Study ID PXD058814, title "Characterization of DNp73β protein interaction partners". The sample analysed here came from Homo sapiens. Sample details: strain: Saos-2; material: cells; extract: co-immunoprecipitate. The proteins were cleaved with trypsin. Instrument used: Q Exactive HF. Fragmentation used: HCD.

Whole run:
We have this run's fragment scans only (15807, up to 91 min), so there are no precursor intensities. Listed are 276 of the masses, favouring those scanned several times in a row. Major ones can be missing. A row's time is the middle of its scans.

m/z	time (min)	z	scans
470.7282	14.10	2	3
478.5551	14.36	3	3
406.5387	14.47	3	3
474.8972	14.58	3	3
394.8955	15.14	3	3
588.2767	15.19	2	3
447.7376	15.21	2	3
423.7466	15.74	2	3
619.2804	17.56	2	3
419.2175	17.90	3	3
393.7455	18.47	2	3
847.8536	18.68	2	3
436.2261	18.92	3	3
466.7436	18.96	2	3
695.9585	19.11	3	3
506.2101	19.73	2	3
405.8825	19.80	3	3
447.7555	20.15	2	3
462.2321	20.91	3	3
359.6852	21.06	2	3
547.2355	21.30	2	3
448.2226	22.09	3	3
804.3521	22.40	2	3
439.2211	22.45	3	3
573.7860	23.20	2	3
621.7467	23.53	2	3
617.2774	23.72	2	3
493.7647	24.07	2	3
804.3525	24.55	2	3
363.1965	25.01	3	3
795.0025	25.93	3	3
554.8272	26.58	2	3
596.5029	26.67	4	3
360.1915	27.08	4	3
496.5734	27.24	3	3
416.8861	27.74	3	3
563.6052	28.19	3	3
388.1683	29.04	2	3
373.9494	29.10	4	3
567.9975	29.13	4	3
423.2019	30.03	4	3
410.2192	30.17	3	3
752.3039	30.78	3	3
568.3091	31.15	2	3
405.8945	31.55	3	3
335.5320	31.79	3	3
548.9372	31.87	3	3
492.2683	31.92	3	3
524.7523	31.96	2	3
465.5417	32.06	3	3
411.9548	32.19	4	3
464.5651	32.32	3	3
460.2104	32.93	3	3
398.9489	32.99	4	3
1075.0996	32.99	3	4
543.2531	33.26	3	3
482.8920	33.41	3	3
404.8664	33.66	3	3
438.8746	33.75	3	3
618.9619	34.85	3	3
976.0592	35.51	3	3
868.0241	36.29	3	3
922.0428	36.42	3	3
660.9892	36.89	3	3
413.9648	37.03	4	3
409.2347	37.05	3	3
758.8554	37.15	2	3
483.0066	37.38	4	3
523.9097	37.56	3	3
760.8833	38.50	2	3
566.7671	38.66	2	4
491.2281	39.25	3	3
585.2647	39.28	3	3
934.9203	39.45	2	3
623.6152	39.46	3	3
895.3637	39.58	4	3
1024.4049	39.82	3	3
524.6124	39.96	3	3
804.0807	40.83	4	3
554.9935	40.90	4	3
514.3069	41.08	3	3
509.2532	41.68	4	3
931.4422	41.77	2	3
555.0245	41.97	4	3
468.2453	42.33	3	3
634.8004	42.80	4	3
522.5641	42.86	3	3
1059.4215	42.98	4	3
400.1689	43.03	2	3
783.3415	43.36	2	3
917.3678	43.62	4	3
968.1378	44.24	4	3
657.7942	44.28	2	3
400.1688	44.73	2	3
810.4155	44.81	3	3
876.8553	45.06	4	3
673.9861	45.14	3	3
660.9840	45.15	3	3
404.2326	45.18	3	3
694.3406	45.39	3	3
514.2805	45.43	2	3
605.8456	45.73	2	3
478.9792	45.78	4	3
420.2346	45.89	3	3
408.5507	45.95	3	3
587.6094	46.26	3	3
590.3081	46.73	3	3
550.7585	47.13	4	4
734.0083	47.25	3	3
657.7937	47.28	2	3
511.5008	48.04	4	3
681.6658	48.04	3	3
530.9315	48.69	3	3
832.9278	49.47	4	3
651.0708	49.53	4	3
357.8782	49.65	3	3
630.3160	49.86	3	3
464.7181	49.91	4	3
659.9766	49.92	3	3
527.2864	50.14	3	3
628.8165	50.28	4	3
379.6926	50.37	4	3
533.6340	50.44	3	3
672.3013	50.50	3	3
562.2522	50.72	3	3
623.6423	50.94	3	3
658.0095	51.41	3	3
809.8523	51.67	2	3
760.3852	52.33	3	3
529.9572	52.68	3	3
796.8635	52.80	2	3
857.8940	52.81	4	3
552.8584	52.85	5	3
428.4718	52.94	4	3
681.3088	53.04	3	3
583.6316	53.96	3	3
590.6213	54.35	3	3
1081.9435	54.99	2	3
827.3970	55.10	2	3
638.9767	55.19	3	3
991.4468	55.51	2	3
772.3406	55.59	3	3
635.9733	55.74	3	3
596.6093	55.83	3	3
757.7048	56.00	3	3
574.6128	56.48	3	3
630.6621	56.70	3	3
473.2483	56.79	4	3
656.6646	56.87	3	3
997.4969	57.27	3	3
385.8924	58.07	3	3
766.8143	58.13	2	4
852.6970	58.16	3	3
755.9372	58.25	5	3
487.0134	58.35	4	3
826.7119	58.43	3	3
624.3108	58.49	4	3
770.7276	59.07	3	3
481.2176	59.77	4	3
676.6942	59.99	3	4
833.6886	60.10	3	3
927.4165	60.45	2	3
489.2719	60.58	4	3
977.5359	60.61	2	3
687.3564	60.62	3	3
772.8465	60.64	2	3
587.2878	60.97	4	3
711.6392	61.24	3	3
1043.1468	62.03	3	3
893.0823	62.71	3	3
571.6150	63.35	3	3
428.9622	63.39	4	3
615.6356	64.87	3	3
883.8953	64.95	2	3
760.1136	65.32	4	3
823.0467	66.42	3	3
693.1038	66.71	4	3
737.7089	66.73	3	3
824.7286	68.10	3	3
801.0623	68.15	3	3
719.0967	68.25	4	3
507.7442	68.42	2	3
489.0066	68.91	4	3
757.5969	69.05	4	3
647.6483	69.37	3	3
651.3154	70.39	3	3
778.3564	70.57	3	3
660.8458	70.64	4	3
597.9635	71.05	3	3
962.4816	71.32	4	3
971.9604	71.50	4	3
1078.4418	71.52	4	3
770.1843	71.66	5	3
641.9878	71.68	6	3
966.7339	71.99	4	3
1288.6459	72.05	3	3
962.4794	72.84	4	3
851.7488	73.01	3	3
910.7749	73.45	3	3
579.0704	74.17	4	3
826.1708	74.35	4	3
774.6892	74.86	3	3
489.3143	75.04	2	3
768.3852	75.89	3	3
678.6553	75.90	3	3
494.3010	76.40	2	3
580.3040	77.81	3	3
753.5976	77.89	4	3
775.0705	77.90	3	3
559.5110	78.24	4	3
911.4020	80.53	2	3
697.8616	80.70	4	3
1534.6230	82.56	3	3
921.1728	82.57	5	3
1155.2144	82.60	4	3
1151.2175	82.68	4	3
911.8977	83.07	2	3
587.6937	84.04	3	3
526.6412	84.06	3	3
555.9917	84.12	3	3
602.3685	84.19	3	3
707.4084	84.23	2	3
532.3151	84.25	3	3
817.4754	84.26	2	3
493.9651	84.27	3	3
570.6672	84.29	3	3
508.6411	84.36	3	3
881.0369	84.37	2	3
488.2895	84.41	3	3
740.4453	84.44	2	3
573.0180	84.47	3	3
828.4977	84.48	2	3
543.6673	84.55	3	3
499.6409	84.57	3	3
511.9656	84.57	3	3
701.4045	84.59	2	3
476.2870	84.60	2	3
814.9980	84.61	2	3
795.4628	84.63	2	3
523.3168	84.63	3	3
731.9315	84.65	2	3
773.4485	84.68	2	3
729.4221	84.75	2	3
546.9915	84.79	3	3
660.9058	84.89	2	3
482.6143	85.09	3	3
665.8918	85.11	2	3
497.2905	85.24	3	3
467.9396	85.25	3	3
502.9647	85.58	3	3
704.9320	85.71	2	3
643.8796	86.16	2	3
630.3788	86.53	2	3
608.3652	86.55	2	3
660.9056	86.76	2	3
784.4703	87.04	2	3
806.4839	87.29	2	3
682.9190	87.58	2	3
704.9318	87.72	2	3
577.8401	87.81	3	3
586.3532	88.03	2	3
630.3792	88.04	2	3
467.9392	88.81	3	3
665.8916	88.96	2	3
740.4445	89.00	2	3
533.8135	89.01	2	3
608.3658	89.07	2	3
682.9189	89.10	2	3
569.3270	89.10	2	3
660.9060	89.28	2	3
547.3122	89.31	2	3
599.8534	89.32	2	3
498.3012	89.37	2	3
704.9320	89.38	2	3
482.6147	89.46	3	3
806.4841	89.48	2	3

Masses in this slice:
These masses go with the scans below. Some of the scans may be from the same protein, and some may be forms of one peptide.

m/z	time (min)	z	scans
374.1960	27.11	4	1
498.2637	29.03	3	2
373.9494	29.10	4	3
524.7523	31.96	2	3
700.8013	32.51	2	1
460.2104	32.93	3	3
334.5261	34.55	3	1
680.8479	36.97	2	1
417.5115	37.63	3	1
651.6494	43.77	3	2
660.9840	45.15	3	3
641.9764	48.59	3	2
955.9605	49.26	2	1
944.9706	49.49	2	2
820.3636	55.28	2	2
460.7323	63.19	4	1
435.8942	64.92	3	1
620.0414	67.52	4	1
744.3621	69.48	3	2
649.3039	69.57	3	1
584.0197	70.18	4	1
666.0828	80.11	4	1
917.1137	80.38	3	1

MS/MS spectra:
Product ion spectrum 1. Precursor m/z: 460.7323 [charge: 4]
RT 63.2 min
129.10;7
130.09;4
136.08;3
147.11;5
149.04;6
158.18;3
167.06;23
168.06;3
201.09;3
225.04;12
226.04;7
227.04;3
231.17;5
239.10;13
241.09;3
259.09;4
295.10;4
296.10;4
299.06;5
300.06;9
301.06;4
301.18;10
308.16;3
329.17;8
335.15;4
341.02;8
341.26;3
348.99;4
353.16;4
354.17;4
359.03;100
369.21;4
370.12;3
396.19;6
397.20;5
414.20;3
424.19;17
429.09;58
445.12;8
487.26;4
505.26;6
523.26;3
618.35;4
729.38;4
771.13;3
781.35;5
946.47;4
Rank 1: HSQAVEELAEQLEQTK (confidence 0.99)
Protein: Myosin-9 (MYH9, P35579)
Fragment annotation: 129.10 -> y1-H2O, 130.09 -> y1-NH3, 147.11 -> y1, 335.15 -> b3-H2O, 353.16 -> b3, 424.19 -> b4, 487.26 -> y4-H2O, 505.26 -> y4, 523.26 -> b5, 618.35 -> y5, 729.38 -> y6-NH3, 781.35 -> b7, 946.47 -> y8

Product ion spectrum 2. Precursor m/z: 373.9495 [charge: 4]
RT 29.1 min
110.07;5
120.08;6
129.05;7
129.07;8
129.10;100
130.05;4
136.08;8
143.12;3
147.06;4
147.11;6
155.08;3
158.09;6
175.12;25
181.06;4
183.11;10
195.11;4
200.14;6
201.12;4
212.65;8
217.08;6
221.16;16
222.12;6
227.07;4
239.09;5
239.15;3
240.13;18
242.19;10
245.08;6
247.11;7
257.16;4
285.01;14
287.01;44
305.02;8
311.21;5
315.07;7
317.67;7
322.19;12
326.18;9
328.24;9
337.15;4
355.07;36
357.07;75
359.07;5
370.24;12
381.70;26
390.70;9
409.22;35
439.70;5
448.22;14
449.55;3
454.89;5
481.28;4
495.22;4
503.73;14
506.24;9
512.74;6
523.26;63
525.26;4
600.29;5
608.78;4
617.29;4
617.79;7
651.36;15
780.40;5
Rank 1: LKQVEDEKNSFR (confidence 0.99)
Protein: Myosin-9 (MYH9, P35579)
Fragment annotation: 120.08 -> imm. F, 158.09 -> y1-NH3, 175.12 -> y1, 242.19 -> b2, 317.67 -> y5-NH3²⁺, 322.19 -> y2, 326.18 -> y5²⁺, 370.24 -> b3, 381.70 -> y6-H2O²⁺, 390.70 -> y6²⁺, 409.22 -> y3, 439.70 -> y7-NH3²⁺, 448.22 -> y7²⁺, 503.73 -> y8-H2O²⁺, 506.24 -> y4-NH3, 512.74 -> y8²⁺, 523.26 -> y4, 617.29 -> y10-H2O²⁺, 617.79 -> y10-NH3²⁺, 651.36 -> y5, 780.40 -> y6

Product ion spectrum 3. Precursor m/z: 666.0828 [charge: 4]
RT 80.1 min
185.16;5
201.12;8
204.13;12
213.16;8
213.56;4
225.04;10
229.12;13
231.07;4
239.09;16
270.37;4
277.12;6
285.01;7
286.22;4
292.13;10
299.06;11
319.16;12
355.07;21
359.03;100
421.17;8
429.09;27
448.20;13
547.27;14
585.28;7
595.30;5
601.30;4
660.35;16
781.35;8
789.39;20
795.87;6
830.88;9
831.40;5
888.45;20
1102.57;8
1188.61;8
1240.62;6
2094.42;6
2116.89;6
Rank 1: SGFEPASLKEEVGEEAIVELVEN(deam)GK (confidence 0.90)
Protein: Myosin-9 (MYH9, P35579)
Fragment annotation: 204.13 -> y2, 292.13 -> b3, 319.16 -> y3, 421.17 -> b4, 448.20 -> y4, 547.27 -> y5, 660.35 -> y6, 789.39 -> b8, 830.88 -> b16²⁺, 888.45 -> y8

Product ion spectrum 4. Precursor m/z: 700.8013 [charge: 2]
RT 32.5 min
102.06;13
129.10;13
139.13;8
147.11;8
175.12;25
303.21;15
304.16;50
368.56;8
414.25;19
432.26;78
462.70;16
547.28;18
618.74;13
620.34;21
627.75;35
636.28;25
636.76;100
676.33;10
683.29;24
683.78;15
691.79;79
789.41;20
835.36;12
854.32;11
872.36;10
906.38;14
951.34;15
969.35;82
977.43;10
Rank 1: EMEAELEDERK + a sodium ion in place of a proton (+21.982 Da) (site open) (confidence 0.90)
Protein: Myosin-9 (MYH9, P35579)
Fragment annotation: 102.06 -> imm. E, 129.10 -> y1-H2O, 147.11 -> y1, 303.21 -> y2, 414.25 -> y3-H2O, 432.26 -> y3, 547.28 -> y4, 618.74 -> b10-H2O²⁺, 627.75 -> b10²⁺, 691.79 -> prec-H2O²⁺, 789.41 -> y6, 854.32 -> b7, 951.34 -> b8-H2O, 969.35 -> b8

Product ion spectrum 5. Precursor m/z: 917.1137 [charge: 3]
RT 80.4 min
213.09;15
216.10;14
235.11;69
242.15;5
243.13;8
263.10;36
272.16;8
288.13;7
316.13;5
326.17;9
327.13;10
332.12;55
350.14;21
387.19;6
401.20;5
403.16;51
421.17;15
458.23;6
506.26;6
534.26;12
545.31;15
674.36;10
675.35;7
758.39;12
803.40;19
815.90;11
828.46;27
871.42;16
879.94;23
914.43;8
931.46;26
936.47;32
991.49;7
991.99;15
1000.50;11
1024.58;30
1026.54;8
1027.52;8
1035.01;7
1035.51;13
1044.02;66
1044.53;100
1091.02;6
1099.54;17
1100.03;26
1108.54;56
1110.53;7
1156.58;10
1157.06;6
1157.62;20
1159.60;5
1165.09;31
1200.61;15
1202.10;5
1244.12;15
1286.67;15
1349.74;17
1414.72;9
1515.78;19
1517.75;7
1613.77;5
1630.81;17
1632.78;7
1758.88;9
Rank 1: DFSALESQLQDTQELLQEENRQK (confidence 0.99)
Protein: Myosin-9 (MYH9, P35579)
Fragment annotation: 216.10 -> int SQ, 235.11 -> a2, 242.15 -> int QL, 243.13 -> int LE, 263.10 -> b2, 272.16 -> int SAL, 332.12 -> b3-H2O, 350.14 -> b3, 401.20 -> int SALE, 403.16 -> b4-H2O, 421.17 -> b4, 458.23 -> int LESQ, 506.26 -> a5, 534.26 -> b5, 545.31 -> y4, 674.36 -> y5, 758.39 -> y12²⁺, 803.40 -> y6, 815.90 -> y13²⁺, 871.42 -> y14-NH3²⁺, 879.94 -> y14²⁺, 914.43 -> y7-NH3, 931.46 -> y7, 936.47 -> y15²⁺, 991.49 -> b9, 991.99 -> y16-NH3²⁺, 1000.50 -> y16²⁺, 1026.54 -> y8-H2O, 1027.52 -> y8-NH3, 1035.01 -> y17-H2O²⁺, 1035.51 -> y17-NH3²⁺, 1044.02 -> y17²⁺, 1044.53 -> y17²⁺ isotope, 1099.54 -> y18-H2O²⁺, 1100.03 -> y18-NH3²⁺, 1108.54 -> y18²⁺, 1156.58 -> y19-NH3²⁺, 1157.62 -> y9, 1165.09 -> y19²⁺, 1200.61 -> y20²⁺, 1244.12 -> y21²⁺, 1286.67 -> y10, 1414.72 -> y11, 1515.78 -> y12, 1613.77 -> y13-NH3, 1630.81 -> y13, 1758.88 -> y14

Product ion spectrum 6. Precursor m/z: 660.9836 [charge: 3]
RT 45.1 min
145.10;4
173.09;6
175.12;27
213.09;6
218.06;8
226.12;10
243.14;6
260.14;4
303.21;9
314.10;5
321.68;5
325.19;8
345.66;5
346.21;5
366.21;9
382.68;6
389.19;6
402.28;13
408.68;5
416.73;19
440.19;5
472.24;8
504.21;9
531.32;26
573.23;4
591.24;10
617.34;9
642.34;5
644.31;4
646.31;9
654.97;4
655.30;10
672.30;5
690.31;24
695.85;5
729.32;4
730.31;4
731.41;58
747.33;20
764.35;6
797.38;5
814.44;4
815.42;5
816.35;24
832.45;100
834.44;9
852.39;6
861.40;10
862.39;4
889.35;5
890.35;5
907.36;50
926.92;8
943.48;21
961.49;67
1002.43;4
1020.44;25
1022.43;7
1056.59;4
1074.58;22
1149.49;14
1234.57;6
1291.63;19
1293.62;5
Rank 1: KMEDSVGC(cam)LETAEEVKR (confidence 0.99)
Protein: Myosin-9 (MYH9, P35579)
Fragment annotation: 145.10 -> int TA-CO, 173.09 -> int TA, 175.12 -> y1, 218.06 -> int GC(cam), 260.14 -> b2, 303.21 -> y2, 321.68 -> y5-H2O²⁺, 345.66 -> b6²⁺, 366.21 -> y6²⁺, 389.19 -> b3, 402.28 -> y3, 416.73 -> y7²⁺, 472.24 -> y8-H2O²⁺, 504.21 -> b4, 531.32 -> y4, 573.23 -> b5-H2O, 591.24 -> b5, 646.31 -> y11²⁺, 654.97 -> prec-H2O³⁺, 655.30 -> prec-NH3³⁺, 672.30 -> b6-H2O, 690.31 -> b6, 695.85 -> y12²⁺, 729.32 -> b7-H2O, 730.31 -> b7-NH3, 731.41 -> y6, 747.33 -> b7, 814.44 -> y7-H2O, 815.42 -> y7-NH3, 832.45 -> y7, 852.39 -> y15-H2O²⁺, 861.40 -> y15²⁺, 889.35 -> b8-H2O, 890.35 -> b8-H2O isotope, 907.36 -> b8, 926.92 -> y16²⁺, 943.48 -> y8-H2O, 961.49 -> y8, 1002.43 -> b9-H2O, 1020.44 -> b9, 1074.58 -> y9, 1149.49 -> b10, 1291.63 -> y11

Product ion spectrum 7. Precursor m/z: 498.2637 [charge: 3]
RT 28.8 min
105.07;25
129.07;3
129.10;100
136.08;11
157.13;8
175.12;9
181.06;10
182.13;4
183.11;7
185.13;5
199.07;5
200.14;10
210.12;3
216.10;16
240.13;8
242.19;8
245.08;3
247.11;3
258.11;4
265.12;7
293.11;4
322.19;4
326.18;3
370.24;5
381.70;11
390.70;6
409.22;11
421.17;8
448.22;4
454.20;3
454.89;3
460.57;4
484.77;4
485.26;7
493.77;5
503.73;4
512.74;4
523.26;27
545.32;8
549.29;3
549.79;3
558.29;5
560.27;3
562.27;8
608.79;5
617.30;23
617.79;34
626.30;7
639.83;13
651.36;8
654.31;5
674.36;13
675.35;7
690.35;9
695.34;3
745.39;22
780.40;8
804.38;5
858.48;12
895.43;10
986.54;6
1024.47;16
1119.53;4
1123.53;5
Same neutral mass as scan 2, at another charge and at about the same time. The peaks in common include scan 2's y3, y4, y5, y5²⁺, y6, y6²⁺, y7²⁺ and y8²⁺.
Rank 1: LKQVEDEKNSFR (confidence 0.99)
Protein: Myosin-9 (MYH9, P35579)
Fragment annotation: 175.12 -> y1, 242.19 -> b2, 322.19 -> y2, 326.18 -> y5²⁺, 370.24 -> b3, 381.70 -> y6-H2O²⁺, 390.70 -> y6²⁺, 409.22 -> y3, 448.22 -> y7²⁺, 460.57 -> y11³⁺, 503.73 -> y8-H2O²⁺, 512.74 -> y8²⁺, 523.26 -> y4, 562.27 -> y9²⁺, 617.30 -> y10-H2O²⁺, 617.79 -> y10-NH3²⁺, 626.30 -> y10²⁺, 651.36 -> y5, 690.35 -> y11²⁺, 780.40 -> y6, 895.43 -> y7, 1024.47 -> y8, 1123.53 -> y9

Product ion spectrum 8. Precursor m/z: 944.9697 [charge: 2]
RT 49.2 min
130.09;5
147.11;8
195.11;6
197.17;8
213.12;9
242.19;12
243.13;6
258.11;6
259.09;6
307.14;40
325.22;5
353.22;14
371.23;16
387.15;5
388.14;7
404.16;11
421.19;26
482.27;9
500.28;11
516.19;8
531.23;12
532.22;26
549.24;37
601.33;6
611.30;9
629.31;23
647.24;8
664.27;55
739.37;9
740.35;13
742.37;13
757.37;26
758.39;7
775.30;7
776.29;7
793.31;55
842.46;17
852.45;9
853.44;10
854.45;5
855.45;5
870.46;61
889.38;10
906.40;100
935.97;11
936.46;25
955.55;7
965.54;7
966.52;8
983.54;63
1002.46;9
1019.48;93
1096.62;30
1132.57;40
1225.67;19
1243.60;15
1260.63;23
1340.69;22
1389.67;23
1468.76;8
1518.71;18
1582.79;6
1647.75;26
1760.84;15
Rank 1: KLEEEQIILEDQNC(cam)K (confidence 0.99)
Protein: Myosin-9 (MYH9, P35579)
Fragment annotation: 130.09 -> y1-NH3, 147.11 -> y1, 242.19 -> b2, 243.13 -> int LE, 258.11 -> int EQ, 259.09 -> int EE, 307.14 -> y2, 353.22 -> b3-H2O, 371.23 -> b3, 387.15 -> int EEQ, 388.14 -> int EEE, 404.16 -> y3-NH3, 421.19 -> y3, 500.28 -> b4, 516.19 -> int EEEQ, 531.23 -> y4-H2O, 532.22 -> y4-NH3, 549.24 -> y4, 611.30 -> b5-H2O, 629.31 -> b5, 647.24 -> y5-NH3, 664.27 -> y5, 739.37 -> b6-H2O, 740.35 -> b6-NH3, 757.37 -> b6, 775.30 -> y6-H2O, 776.29 -> y6-NH3, 793.31 -> y6, 842.46 -> a7, 852.45 -> b7-H2O, 853.44 -> b7-NH3, 870.46 -> b7, 889.38 -> y7-NH3, 906.40 -> y7, 935.97 -> prec-H2O²⁺, 936.46 -> prec-NH3²⁺, 955.55 -> a8, 965.54 -> b8-H2O, 983.54 -> b8, 1002.46 -> y8-NH3, 1019.48 -> y8, 1096.62 -> b9, 1132.57 -> y9, 1225.67 -> b10, 1243.60 -> y10-NH3, 1260.63 -> y10, 1340.69 -> b11, 1389.67 -> y11, 1468.76 -> b12, 1518.71 -> y12, 1582.79 -> b13, 1647.75 -> y13, 1760.84 -> y14

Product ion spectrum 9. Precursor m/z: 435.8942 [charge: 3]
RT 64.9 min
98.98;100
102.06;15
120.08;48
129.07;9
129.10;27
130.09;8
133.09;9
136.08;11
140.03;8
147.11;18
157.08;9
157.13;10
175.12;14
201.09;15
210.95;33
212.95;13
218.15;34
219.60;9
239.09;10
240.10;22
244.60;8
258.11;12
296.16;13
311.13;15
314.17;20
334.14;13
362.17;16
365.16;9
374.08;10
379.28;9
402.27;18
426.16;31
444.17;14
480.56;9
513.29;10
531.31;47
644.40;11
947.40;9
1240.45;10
Rank 1: EQADFALEALAK (confidence 0.50); else EQADFAIEALAK (confidence 0.50)
Protein: Myosin-9 (MYH9, P35579) (or a close relative)
Fragment annotation, assuming the first: 102.06 -> a1, 120.08 -> imm. F, 129.10 -> y1-H2O, 130.09 -> y1-NH3, 147.11 -> y1, 201.09 -> int EA, 218.15 -> y2, 240.10 -> b2-H2O, 258.11 -> b2, 296.16 -> int ALE-H2O, 311.13 -> b3-H2O, 314.17 -> int ALE, 334.14 -> int ADF, 402.27 -> y4, 426.16 -> b4-H2O, 444.17 -> b4, 531.31 -> y5, 644.40 -> y6

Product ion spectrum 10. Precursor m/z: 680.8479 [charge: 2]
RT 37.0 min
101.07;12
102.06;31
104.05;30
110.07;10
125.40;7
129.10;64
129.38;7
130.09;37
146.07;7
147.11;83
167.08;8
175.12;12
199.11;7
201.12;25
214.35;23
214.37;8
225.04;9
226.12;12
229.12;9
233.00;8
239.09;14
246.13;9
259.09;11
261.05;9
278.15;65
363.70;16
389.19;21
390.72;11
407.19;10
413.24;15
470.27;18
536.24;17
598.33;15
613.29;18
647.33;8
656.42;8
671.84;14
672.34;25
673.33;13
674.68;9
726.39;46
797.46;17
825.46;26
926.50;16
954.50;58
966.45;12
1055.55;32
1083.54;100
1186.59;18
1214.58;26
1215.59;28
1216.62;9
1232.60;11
Rank 1: RALEQQVEEMK (confidence 0.99)
Protein: Myosin-9 (MYH9, P35579)
Fragment annotation: 101.07 -> imm. Q, 102.06 -> imm. E, 104.05 -> imm. M, 129.10 -> y1-H2O, 130.09 -> y1-NH3, 147.11 -> y1, 201.12 -> int VE-CO, 229.12 -> int VE, 259.09 -> int EE, 278.15 -> y2, 363.70 -> b6²⁺, 389.19 -> y3-H2O, 407.19 -> y3, 413.24 -> b7²⁺, 470.27 -> b4, 536.24 -> y4, 598.33 -> b5, 671.84 -> prec-H2O²⁺, 672.34 -> prec-NH3²⁺, 726.39 -> b6, 797.46 -> a7, 825.46 -> b7, 926.50 -> a8, 954.50 -> b8, 1055.55 -> a9, 1083.54 -> b9, 1186.59 -> y10-H2O, 1214.58 -> b10

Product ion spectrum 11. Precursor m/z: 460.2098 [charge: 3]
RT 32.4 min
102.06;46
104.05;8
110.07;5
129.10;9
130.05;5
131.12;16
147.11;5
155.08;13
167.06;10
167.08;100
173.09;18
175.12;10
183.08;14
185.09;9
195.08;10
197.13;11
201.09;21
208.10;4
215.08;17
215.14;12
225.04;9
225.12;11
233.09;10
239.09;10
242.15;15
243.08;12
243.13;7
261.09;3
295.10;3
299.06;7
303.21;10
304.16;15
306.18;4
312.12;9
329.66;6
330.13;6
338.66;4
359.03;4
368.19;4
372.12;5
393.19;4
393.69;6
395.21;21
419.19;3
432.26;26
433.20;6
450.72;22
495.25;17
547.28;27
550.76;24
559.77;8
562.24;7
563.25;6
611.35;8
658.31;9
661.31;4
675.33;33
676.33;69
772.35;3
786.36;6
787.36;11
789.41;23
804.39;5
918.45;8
Against scan 4, the neutral mass is about 21.98 Da lighter. Shared peaks include scan 4's y1, y2, y3, y4 and y6.
Rank 1: EMEAELEDERK (confidence 0.99)
Protein: Myosin-9 (MYH9, P35579)
Fragment annotation: 102.06 -> a1, 104.05 -> imm. M, 129.10 -> y1-H2O, 147.11 -> y1, 173.09 -> int EA-CO, 183.08 -> int EA-H2O, 201.09 -> int EA, 233.09 -> a2, 243.08 -> b2-H2O, 261.09 -> b2, 303.21 -> y2, 329.66 -> y5-H2O²⁺, 338.66 -> y5²⁺, 372.12 -> b3-H2O, 395.21 -> y6²⁺, 432.26 -> y3, 450.72 -> y7-H2O²⁺, 495.25 -> y8²⁺, 547.28 -> y4, 550.76 -> y9-H2O²⁺, 559.77 -> y9²⁺, 658.31 -> y5-H2O, 676.33 -> y5, 789.41 -> y6, 918.45 -> y7

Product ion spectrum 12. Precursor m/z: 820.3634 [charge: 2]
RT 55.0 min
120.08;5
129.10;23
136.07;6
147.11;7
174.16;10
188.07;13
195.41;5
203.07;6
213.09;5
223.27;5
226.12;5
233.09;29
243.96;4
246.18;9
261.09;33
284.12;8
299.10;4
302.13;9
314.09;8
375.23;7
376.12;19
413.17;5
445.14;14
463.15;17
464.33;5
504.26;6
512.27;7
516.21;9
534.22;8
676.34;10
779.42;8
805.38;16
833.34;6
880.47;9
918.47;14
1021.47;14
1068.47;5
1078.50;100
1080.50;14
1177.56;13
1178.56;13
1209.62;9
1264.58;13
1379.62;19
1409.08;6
Rank 1: MEDSVGCLETAEEVK (confidence 0.99)
Protein: Myosin-9 (MYH9, P35579)
Fragment annotation: 129.10 -> y1-H2O, 147.11 -> y1, 203.07 -> int DS, 233.09 -> a2, 246.18 -> y2, 261.09 -> b2, 284.12 -> int DSV-H2O, 302.13 -> int DSV, 375.23 -> y3, 376.12 -> b3, 445.14 -> b4-H2O, 463.15 -> b4, 504.26 -> y4, 676.34 -> y6, 805.38 -> y7, 918.47 -> y8, 1021.47 -> y9, 1078.50 -> y10, 1177.56 -> y11, 1178.56 -> y11 isotope, 1379.62 -> y13

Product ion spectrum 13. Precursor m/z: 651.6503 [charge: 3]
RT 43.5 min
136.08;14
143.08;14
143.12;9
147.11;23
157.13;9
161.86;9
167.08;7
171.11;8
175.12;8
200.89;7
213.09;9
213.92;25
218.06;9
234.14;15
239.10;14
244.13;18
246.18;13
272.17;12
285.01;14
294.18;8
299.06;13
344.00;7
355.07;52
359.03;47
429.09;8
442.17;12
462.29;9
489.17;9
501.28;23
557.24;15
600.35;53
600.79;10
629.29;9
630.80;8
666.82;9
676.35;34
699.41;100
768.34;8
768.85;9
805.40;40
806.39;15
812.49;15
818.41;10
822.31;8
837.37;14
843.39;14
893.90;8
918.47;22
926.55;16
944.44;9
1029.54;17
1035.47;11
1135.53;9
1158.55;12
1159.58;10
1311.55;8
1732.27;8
Compared with scan 12, this peptide measures about 313.22 Da heavier. The peaks in common include scan 12's y1, y2, y6, y7 and y8.
Rank 1: KKMEDSVGC(cam)LETAEEVK (confidence 0.90)
Protein: Myosin-9 (MYH9, P35579)
Fragment annotation: 147.11 -> y1, 246.18 -> y2, 676.35 -> y6, 805.40 -> y7, 818.41 -> b7, 918.47 -> y8, 1035.47 -> b9, 1135.53 -> y10

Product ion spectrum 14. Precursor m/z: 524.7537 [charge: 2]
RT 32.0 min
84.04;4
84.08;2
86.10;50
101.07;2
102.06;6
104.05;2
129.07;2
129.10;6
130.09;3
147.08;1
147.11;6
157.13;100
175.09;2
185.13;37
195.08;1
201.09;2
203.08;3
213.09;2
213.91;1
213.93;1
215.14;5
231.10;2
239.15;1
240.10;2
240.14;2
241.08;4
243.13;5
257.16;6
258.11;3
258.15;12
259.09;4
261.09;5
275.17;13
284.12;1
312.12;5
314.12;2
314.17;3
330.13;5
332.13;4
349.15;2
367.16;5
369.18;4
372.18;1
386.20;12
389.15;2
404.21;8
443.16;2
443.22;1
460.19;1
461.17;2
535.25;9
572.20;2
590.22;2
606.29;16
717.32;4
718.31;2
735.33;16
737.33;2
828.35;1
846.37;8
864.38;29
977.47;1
Rank 1: ALEEAMEQK (confidence 0.99)
Protein: Myosin-9 (MYH9, P35579)
Fragment annotation: 84.04 -> imm. E-H2O, 84.08 -> imm. K-NH3, 86.10 -> imm. L/I, 101.07 -> imm. Q, 102.06 -> imm. E, 104.05 -> imm. M, 129.10 -> y1-H2O, 130.09 -> y1-NH3, 147.11 -> y1, 157.13 -> a2, 175.09 -> int AM-CO, 185.13 -> b2, 201.09 -> int EA, 203.08 -> int AM, 215.14 -> int LE-CO, 231.10 -> int EE-CO, 240.10 -> int EQ-H2O, 241.08 -> int EE-H2O, 243.13 -> int LE, 257.16 -> y2-H2O, 258.11 -> int EQ, 258.15 -> y2-NH3, 259.09 -> int EE, 261.09 -> int ME, 275.17 -> y2, 312.12 -> int EEA-H2O, 314.12 -> int EAM-H2O, 314.17 -> b3, 330.13 -> int EEA, 332.13 -> int EAM, 372.18 -> int LEE, 386.20 -> y3-H2O, 389.15 -> int MEQ, 404.21 -> y3, 443.22 -> b4, 460.19 -> int AMEQ, 461.17 -> int EEAM, 535.25 -> y4, 606.29 -> y5, 717.32 -> y6-H2O, 718.31 -> y6-NH3, 735.33 -> y6, 846.37 -> y7-H2O, 864.38 -> y7, 977.47 -> y8

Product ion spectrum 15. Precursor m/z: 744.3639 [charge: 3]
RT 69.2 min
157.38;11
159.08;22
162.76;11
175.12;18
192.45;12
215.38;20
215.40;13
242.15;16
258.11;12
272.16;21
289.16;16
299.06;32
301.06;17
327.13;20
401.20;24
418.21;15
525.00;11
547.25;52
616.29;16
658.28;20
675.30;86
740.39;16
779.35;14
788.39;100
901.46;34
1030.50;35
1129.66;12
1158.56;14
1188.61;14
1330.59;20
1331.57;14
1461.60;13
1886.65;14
Rank 1: SALESQLQDTQELLQEENR (confidence 0.99)
Protein: Myosin-9 (MYH9, P35579)
Fragment annotation: 159.08 -> b2, 175.12 -> y1, 242.15 -> int QL, 258.11 -> int QE, 272.16 -> b3, 289.16 -> y2, 401.20 -> b4, 418.21 -> y3, 547.25 -> y4, 616.29 -> b6, 658.28 -> y5-NH3, 675.30 -> y5, 788.39 -> y6, 901.46 -> y7, 1030.50 -> y8, 1158.56 -> y9, 1330.59 -> b12

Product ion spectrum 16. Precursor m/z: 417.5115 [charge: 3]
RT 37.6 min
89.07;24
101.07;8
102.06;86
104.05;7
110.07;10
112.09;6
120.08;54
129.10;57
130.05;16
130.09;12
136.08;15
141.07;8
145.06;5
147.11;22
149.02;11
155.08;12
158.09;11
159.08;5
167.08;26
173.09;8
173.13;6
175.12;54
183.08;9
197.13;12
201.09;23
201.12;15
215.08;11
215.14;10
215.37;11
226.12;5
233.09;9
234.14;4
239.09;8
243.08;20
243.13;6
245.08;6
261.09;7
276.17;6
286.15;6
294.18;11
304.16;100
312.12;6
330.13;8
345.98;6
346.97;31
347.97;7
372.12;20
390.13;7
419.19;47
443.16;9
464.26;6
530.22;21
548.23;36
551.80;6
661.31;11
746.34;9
Compared with scan 11, the neutral mass is about 128.09 Da lighter. Recurring here: scan 11's b2. Moved by the same mass: that scan's y2 to 175.12 (y1 here), y3 to 304.16 (y2 here), y4 to 419.19 (y3 here), y5 to 548.23 (y4 here), y6 to 661.31 (y5 here).
Rank 1: EMEAELEDER (confidence 0.99)
Protein: Myosin-9 (MYH9, P35579)
Fragment annotation: 102.06 -> a1, 104.05 -> imm. M, 112.09 -> imm. R-NH3, 158.09 -> y1-NH3, 173.09 -> int EA-CO, 175.12 -> y1, 183.08 -> int EA-H2O, 201.09 -> int EA, 215.14 -> int EL-CO, 233.09 -> a2, 243.08 -> b2-H2O, 243.13 -> int EL, 245.08 -> int ED, 261.09 -> b2, 286.15 -> y2-H2O, 304.16 -> y2, 372.12 -> b3-H2O, 390.13 -> b3, 419.19 -> y3, 443.16 -> b4-H2O, 530.22 -> y4-H2O, 548.23 -> y4, 661.31 -> y5

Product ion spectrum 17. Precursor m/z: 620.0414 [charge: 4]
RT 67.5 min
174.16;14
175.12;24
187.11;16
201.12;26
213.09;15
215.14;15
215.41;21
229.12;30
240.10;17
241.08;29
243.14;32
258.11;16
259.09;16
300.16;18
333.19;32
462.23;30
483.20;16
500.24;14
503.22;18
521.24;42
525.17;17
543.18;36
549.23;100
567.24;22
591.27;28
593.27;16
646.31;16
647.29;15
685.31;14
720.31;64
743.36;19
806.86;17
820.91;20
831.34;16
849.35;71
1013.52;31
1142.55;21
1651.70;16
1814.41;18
Rank 1: KM(ox)QQNIQELEEQLEEEESAR (confidence 0.90)
Protein: Myosin-9 (MYH9, P35579)
Fragment annotation: 175.12 -> y1, 333.19 -> y3, 462.23 -> y4, 500.24 -> b8-NH3²⁺, 591.27 -> y5, 646.31 -> b5, 685.31 -> b11-H2O²⁺, 720.31 -> y6, 831.34 -> y7-H2O, 849.35 -> y7

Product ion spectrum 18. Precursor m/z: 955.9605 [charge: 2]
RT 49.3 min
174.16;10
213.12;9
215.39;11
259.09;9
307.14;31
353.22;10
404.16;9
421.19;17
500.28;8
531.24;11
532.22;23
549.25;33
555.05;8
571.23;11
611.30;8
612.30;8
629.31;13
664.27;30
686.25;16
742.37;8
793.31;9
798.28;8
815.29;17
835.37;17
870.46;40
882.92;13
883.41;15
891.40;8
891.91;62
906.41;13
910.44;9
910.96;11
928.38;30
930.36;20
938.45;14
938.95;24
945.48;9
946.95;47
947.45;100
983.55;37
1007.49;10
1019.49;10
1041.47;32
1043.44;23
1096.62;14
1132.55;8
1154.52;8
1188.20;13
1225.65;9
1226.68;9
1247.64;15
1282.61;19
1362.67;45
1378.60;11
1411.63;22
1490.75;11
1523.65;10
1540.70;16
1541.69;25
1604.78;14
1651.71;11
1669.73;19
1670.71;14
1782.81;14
Compared with scan 8, the neutral mass is about 21.98 Da heavier. Recurring here: that scan's b5, b7, b8, b9, y2, y3, y4 and y5. Moved by the same mass: scan 8's b10 to 1247.64, b11 to 1362.67, b12 to 1490.75, b13 to 1604.78, y6 to 815.29.
Rank 1: KLEEEQIILEDQNC(cam)K with a sodium ion in place of a proton (+21.982 Da) (unlocalised) (confidence 0.90)
Protein: Myosin-9 (MYH9, P35579)
Fragment annotation: 259.09 -> int EE, 307.14 -> y2, 353.22 -> b3-H2O, 404.16 -> y3-NH3, 421.19 -> y3, 500.28 -> b4, 531.24 -> y4-H2O, 532.22 -> y4-NH3, 549.25 -> y4, 611.30 -> b5-H2O, 629.31 -> b5, 664.27 -> y5, 798.28 -> y6-NH3, 815.29 -> y6, 835.37 -> y13²⁺, 870.46 -> b7, 882.92 -> b14²⁺, 883.41 -> y14-NH3²⁺, 891.91 -> y14²⁺, 928.38 -> y7, 946.95 -> prec-H2O²⁺, 947.45 -> prec-NH3²⁺, 983.55 -> b8, 1041.47 -> y8, 1096.62 -> b9, 1247.64 -> b10, 1282.61 -> y10, 1362.67 -> b11, 1411.63 -> y11, 1490.75 -> b12, 1523.65 -> y12-NH3, 1540.70 -> y12, 1604.78 -> b13, 1651.71 -> y13-H2O, 1669.73 -> y13, 1782.81 -> y14

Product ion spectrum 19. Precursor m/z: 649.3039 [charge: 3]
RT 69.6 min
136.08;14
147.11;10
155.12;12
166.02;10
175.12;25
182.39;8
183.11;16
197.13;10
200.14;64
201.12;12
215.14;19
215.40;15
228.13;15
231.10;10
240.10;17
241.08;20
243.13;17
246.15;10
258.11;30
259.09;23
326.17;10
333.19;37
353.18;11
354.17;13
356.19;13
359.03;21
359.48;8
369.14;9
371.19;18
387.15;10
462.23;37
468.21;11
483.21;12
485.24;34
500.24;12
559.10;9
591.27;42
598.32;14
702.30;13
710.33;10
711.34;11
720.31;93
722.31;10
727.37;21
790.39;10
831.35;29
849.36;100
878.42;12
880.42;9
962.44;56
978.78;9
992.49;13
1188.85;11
Against scan 17, this peptide measures about 531.25 Da lighter. The peaks in common include that scan's y1, y3, y4, y5, y6 and y7.
Rank 1: NIQELEEQLEEEESAR (confidence 0.99)
Protein: Myosin-9 (MYH9, P35579)
Fragment annotation: 175.12 -> y1, 200.14 -> a2, 215.14 -> int EL-CO, 228.13 -> b2, 231.10 -> int EE-CO, 240.10 -> int QE-H2O, 241.08 -> int EE-H2O, 243.13 -> int EL, 246.15 -> y2, 258.11 -> int QE, 259.09 -> int EE, 333.19 -> y3, 353.18 -> int IQE-H2O, 356.19 -> b3, 371.19 -> int IQE, 387.15 -> int EEQ, 462.23 -> y4, 468.21 -> b4-NH3, 485.24 -> b4, 500.24 -> int QELE, 591.27 -> y5, 598.32 -> b5, 702.30 -> y6-H2O, 710.33 -> b6-NH3, 720.31 -> y6, 727.37 -> b6, 831.35 -> y7-H2O, 849.36 -> y7, 962.44 -> y8

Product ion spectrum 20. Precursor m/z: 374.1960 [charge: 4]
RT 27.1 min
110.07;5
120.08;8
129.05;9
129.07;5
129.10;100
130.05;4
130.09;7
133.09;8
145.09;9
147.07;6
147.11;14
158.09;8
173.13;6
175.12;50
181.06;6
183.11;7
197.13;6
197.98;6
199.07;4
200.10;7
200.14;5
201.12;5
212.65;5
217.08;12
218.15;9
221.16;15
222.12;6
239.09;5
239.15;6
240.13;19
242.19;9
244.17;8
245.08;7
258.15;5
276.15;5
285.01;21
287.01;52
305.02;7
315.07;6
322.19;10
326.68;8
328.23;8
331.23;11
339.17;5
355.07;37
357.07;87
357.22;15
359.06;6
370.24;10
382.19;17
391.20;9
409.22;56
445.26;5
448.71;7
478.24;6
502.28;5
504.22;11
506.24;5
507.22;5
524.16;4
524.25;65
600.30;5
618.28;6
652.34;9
Against scan 7, the neutral mass is about 0.99 Da heavier. Recurring here: that scan's b2, b3, y1, y2 and y3. Shifted by that mass, divided by the ion's charge: that scan's y4 to 524.25, y5 to 652.34, y5²⁺ to 326.68, y6²⁺ to 391.20, y7²⁺ to 448.71.
Rank 1: LKQVEDEKN(deam)SFR (confidence 0.99)
Protein: Myosin-9 (MYH9, P35579)
Fragment annotation: 120.08 -> imm. F, 158.09 -> y1-NH3, 175.12 -> y1, 242.19 -> b2, 322.19 -> y2, 326.68 -> y5²⁺, 370.24 -> b3, 382.19 -> y6-H2O²⁺, 391.20 -> y6²⁺, 409.22 -> y3, 448.71 -> y7²⁺, 504.22 -> y8-H2O²⁺, 506.24 -> y4-H2O, 507.22 -> y4-NH3, 524.25 -> y4, 618.28 -> y10-NH3²⁺, 652.34 -> y5

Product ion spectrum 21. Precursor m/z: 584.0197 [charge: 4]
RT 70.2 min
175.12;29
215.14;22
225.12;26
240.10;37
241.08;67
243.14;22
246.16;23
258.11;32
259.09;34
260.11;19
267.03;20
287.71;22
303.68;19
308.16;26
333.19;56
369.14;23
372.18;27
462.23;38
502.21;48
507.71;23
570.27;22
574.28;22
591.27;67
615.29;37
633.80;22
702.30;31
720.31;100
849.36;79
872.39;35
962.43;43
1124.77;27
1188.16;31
Relative to scan 19, the neutral mass is about 387.16 Da heavier. The peaks in common include scan 19's y1, y2, y3, y4, y5, y6 and y7. Shifted by that mass: that scan's b2 to 615.29 (b5 here), b4 to 872.39 (b7 here).
Rank 1: MQQNIQELEEQLEEEESAR (confidence 0.99)
Protein: Myosin-9 (MYH9, P35579)
Fragment annotation: 175.12 -> y1, 215.14 -> int EL-CO, 225.12 -> int EL-H2O, 240.10 -> int QE-H2O, 241.08 -> int EE-H2O, 243.14 -> int EL, 246.16 -> y2, 258.11 -> int QE, 259.09 -> int EE, 260.11 -> b2, 333.19 -> y3, 372.18 -> int ELE, 462.23 -> y4, 502.21 -> b4, 591.27 -> y5, 615.29 -> b5, 720.31 -> y6, 849.36 -> y7, 872.39 -> b7

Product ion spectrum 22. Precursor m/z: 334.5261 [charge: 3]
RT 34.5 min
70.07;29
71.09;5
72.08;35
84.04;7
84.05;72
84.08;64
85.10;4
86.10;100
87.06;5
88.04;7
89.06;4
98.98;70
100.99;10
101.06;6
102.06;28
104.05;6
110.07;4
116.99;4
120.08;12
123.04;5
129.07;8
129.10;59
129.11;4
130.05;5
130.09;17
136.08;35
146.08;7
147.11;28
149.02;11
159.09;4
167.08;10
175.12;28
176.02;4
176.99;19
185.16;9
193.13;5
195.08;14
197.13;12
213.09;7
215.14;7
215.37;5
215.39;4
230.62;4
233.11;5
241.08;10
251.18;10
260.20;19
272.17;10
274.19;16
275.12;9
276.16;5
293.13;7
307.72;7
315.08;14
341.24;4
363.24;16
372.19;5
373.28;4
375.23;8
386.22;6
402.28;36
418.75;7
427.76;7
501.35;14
Rank 1: EEELVKVR (confidence 0.99)
Protein: Myosin-9 (MYH9, P35579)
Fragment annotation: 72.08 -> imm. V, 84.05 -> imm. E-H2O, 84.08 -> imm. K-NH3, 86.10 -> imm. L/I, 102.06 -> a1, 129.11 -> imm. R, 175.12 -> y1, 193.13 -> y3-NH3²⁺, 241.08 -> b2-H2O, 251.18 -> y4²⁺, 274.19 -> y2, 307.72 -> y5²⁺, 363.24 -> y6-H2O²⁺, 402.28 -> y3, 427.76 -> y7-H2O²⁺, 501.35 -> y4

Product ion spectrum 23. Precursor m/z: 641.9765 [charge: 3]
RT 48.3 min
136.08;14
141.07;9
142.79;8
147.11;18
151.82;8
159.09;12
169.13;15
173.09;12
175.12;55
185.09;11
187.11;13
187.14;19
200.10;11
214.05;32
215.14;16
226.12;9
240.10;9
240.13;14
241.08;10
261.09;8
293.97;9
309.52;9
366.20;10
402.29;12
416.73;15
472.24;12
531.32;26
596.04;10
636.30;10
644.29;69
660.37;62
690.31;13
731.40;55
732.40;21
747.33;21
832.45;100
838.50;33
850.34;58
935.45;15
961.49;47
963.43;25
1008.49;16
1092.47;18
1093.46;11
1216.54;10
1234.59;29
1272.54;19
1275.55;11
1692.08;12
Relative to scan 6, the neutral mass is about 57.02 Da lighter. The peaks in common include scan 6's y1, y3, y4, y6, y6²⁺, y7, y7²⁺ and y8. Shifted by that mass: that scan's b8 to 850.34, b9 to 963.43, b10 to 1092.47.
Rank 1: KMEDSVGCLETAEEVKR (confidence 0.99)
Protein: Myosin-9 (MYH9, P35579)
Fragment annotation: 173.09 -> int TA, 175.12 -> y1, 187.11 -> int SV, 261.09 -> int ME, 366.20 -> y6²⁺, 402.29 -> y3, 416.73 -> y7²⁺, 472.24 -> y8-H2O²⁺, 531.32 -> y4, 636.30 -> prec-NH3³⁺, 660.37 -> y5, 690.31 -> b6, 731.40 -> y6, 747.33 -> b7, 832.45 -> y7, 850.34 -> b8, 961.49 -> y8, 963.43 -> b9, 1092.47 -> b10

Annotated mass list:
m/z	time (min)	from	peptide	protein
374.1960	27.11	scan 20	LKQVEDEKN(deam)SFR	MYH9
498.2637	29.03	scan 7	LKQVEDEKNSFR	MYH9
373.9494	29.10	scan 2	LKQVEDEKNSFR	MYH9
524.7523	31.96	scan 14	ALEEAMEQK	MYH9
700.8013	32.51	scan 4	EMEAELEDERK, carrying a sodium ion in place of a proton (+21.982 Da) at an undetermined site	MYH9
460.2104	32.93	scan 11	EMEAELEDERK	MYH9
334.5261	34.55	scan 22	EEELVKVR	MYH9
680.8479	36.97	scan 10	RALEQQVEEMK	MYH9
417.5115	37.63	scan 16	EMEAELEDER	MYH9
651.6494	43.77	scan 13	KKMEDSVGC(cam)LETAEEVK	MYH9
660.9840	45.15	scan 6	KMEDSVGC(cam)LETAEEVKR	MYH9
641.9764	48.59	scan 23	KMEDSVGCLETAEEVKR	MYH9
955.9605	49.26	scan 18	KLEEEQIILEDQNC(cam)K with a sodium ion in place of a proton (+21.982 Da) (unlocalised)	MYH9
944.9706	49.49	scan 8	KLEEEQIILEDQNC(cam)K	MYH9
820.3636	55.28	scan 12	MEDSVGCLETAEEVK	MYH9
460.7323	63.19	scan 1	HSQAVEELAEQLEQTK	MYH9
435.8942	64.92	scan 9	EQADFALEALAK (I or L uncertain)	MYH9 (or a close relative)
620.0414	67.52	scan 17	KM(ox)QQNIQELEEQLEEEESAR	MYH9
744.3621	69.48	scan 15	SALESQLQDTQELLQEENR	MYH9
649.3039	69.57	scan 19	NIQELEEQLEEEESAR	MYH9
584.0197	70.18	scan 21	MQQNIQELEEQLEEEESAR	MYH9
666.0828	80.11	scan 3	SGFEPASLKEEVGEEAIVELVEN(deam)GK	MYH9
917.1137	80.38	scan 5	DFSALESQLQDTQELLQEENRQK	MYH9

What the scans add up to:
- Scans 1, 2, 3, 4, 5, 6, 7, 8, 9, 10, 11, 12, 13, 14, 15, 16, 17, 18, 19, 20, 21, 22 and 23: 18 peptides of Myosin-9 (MYH9, P35579). These scans cover residues 39-63, 408-419, 851-858, 940-959, 975-989, 1194-1209, 1302-1324, 1331-1342, 1371-1388, 1484-1492, 1528-1538 and 1593-1603 of its 1960 residues. 1 of the peptides could also come from a close relative.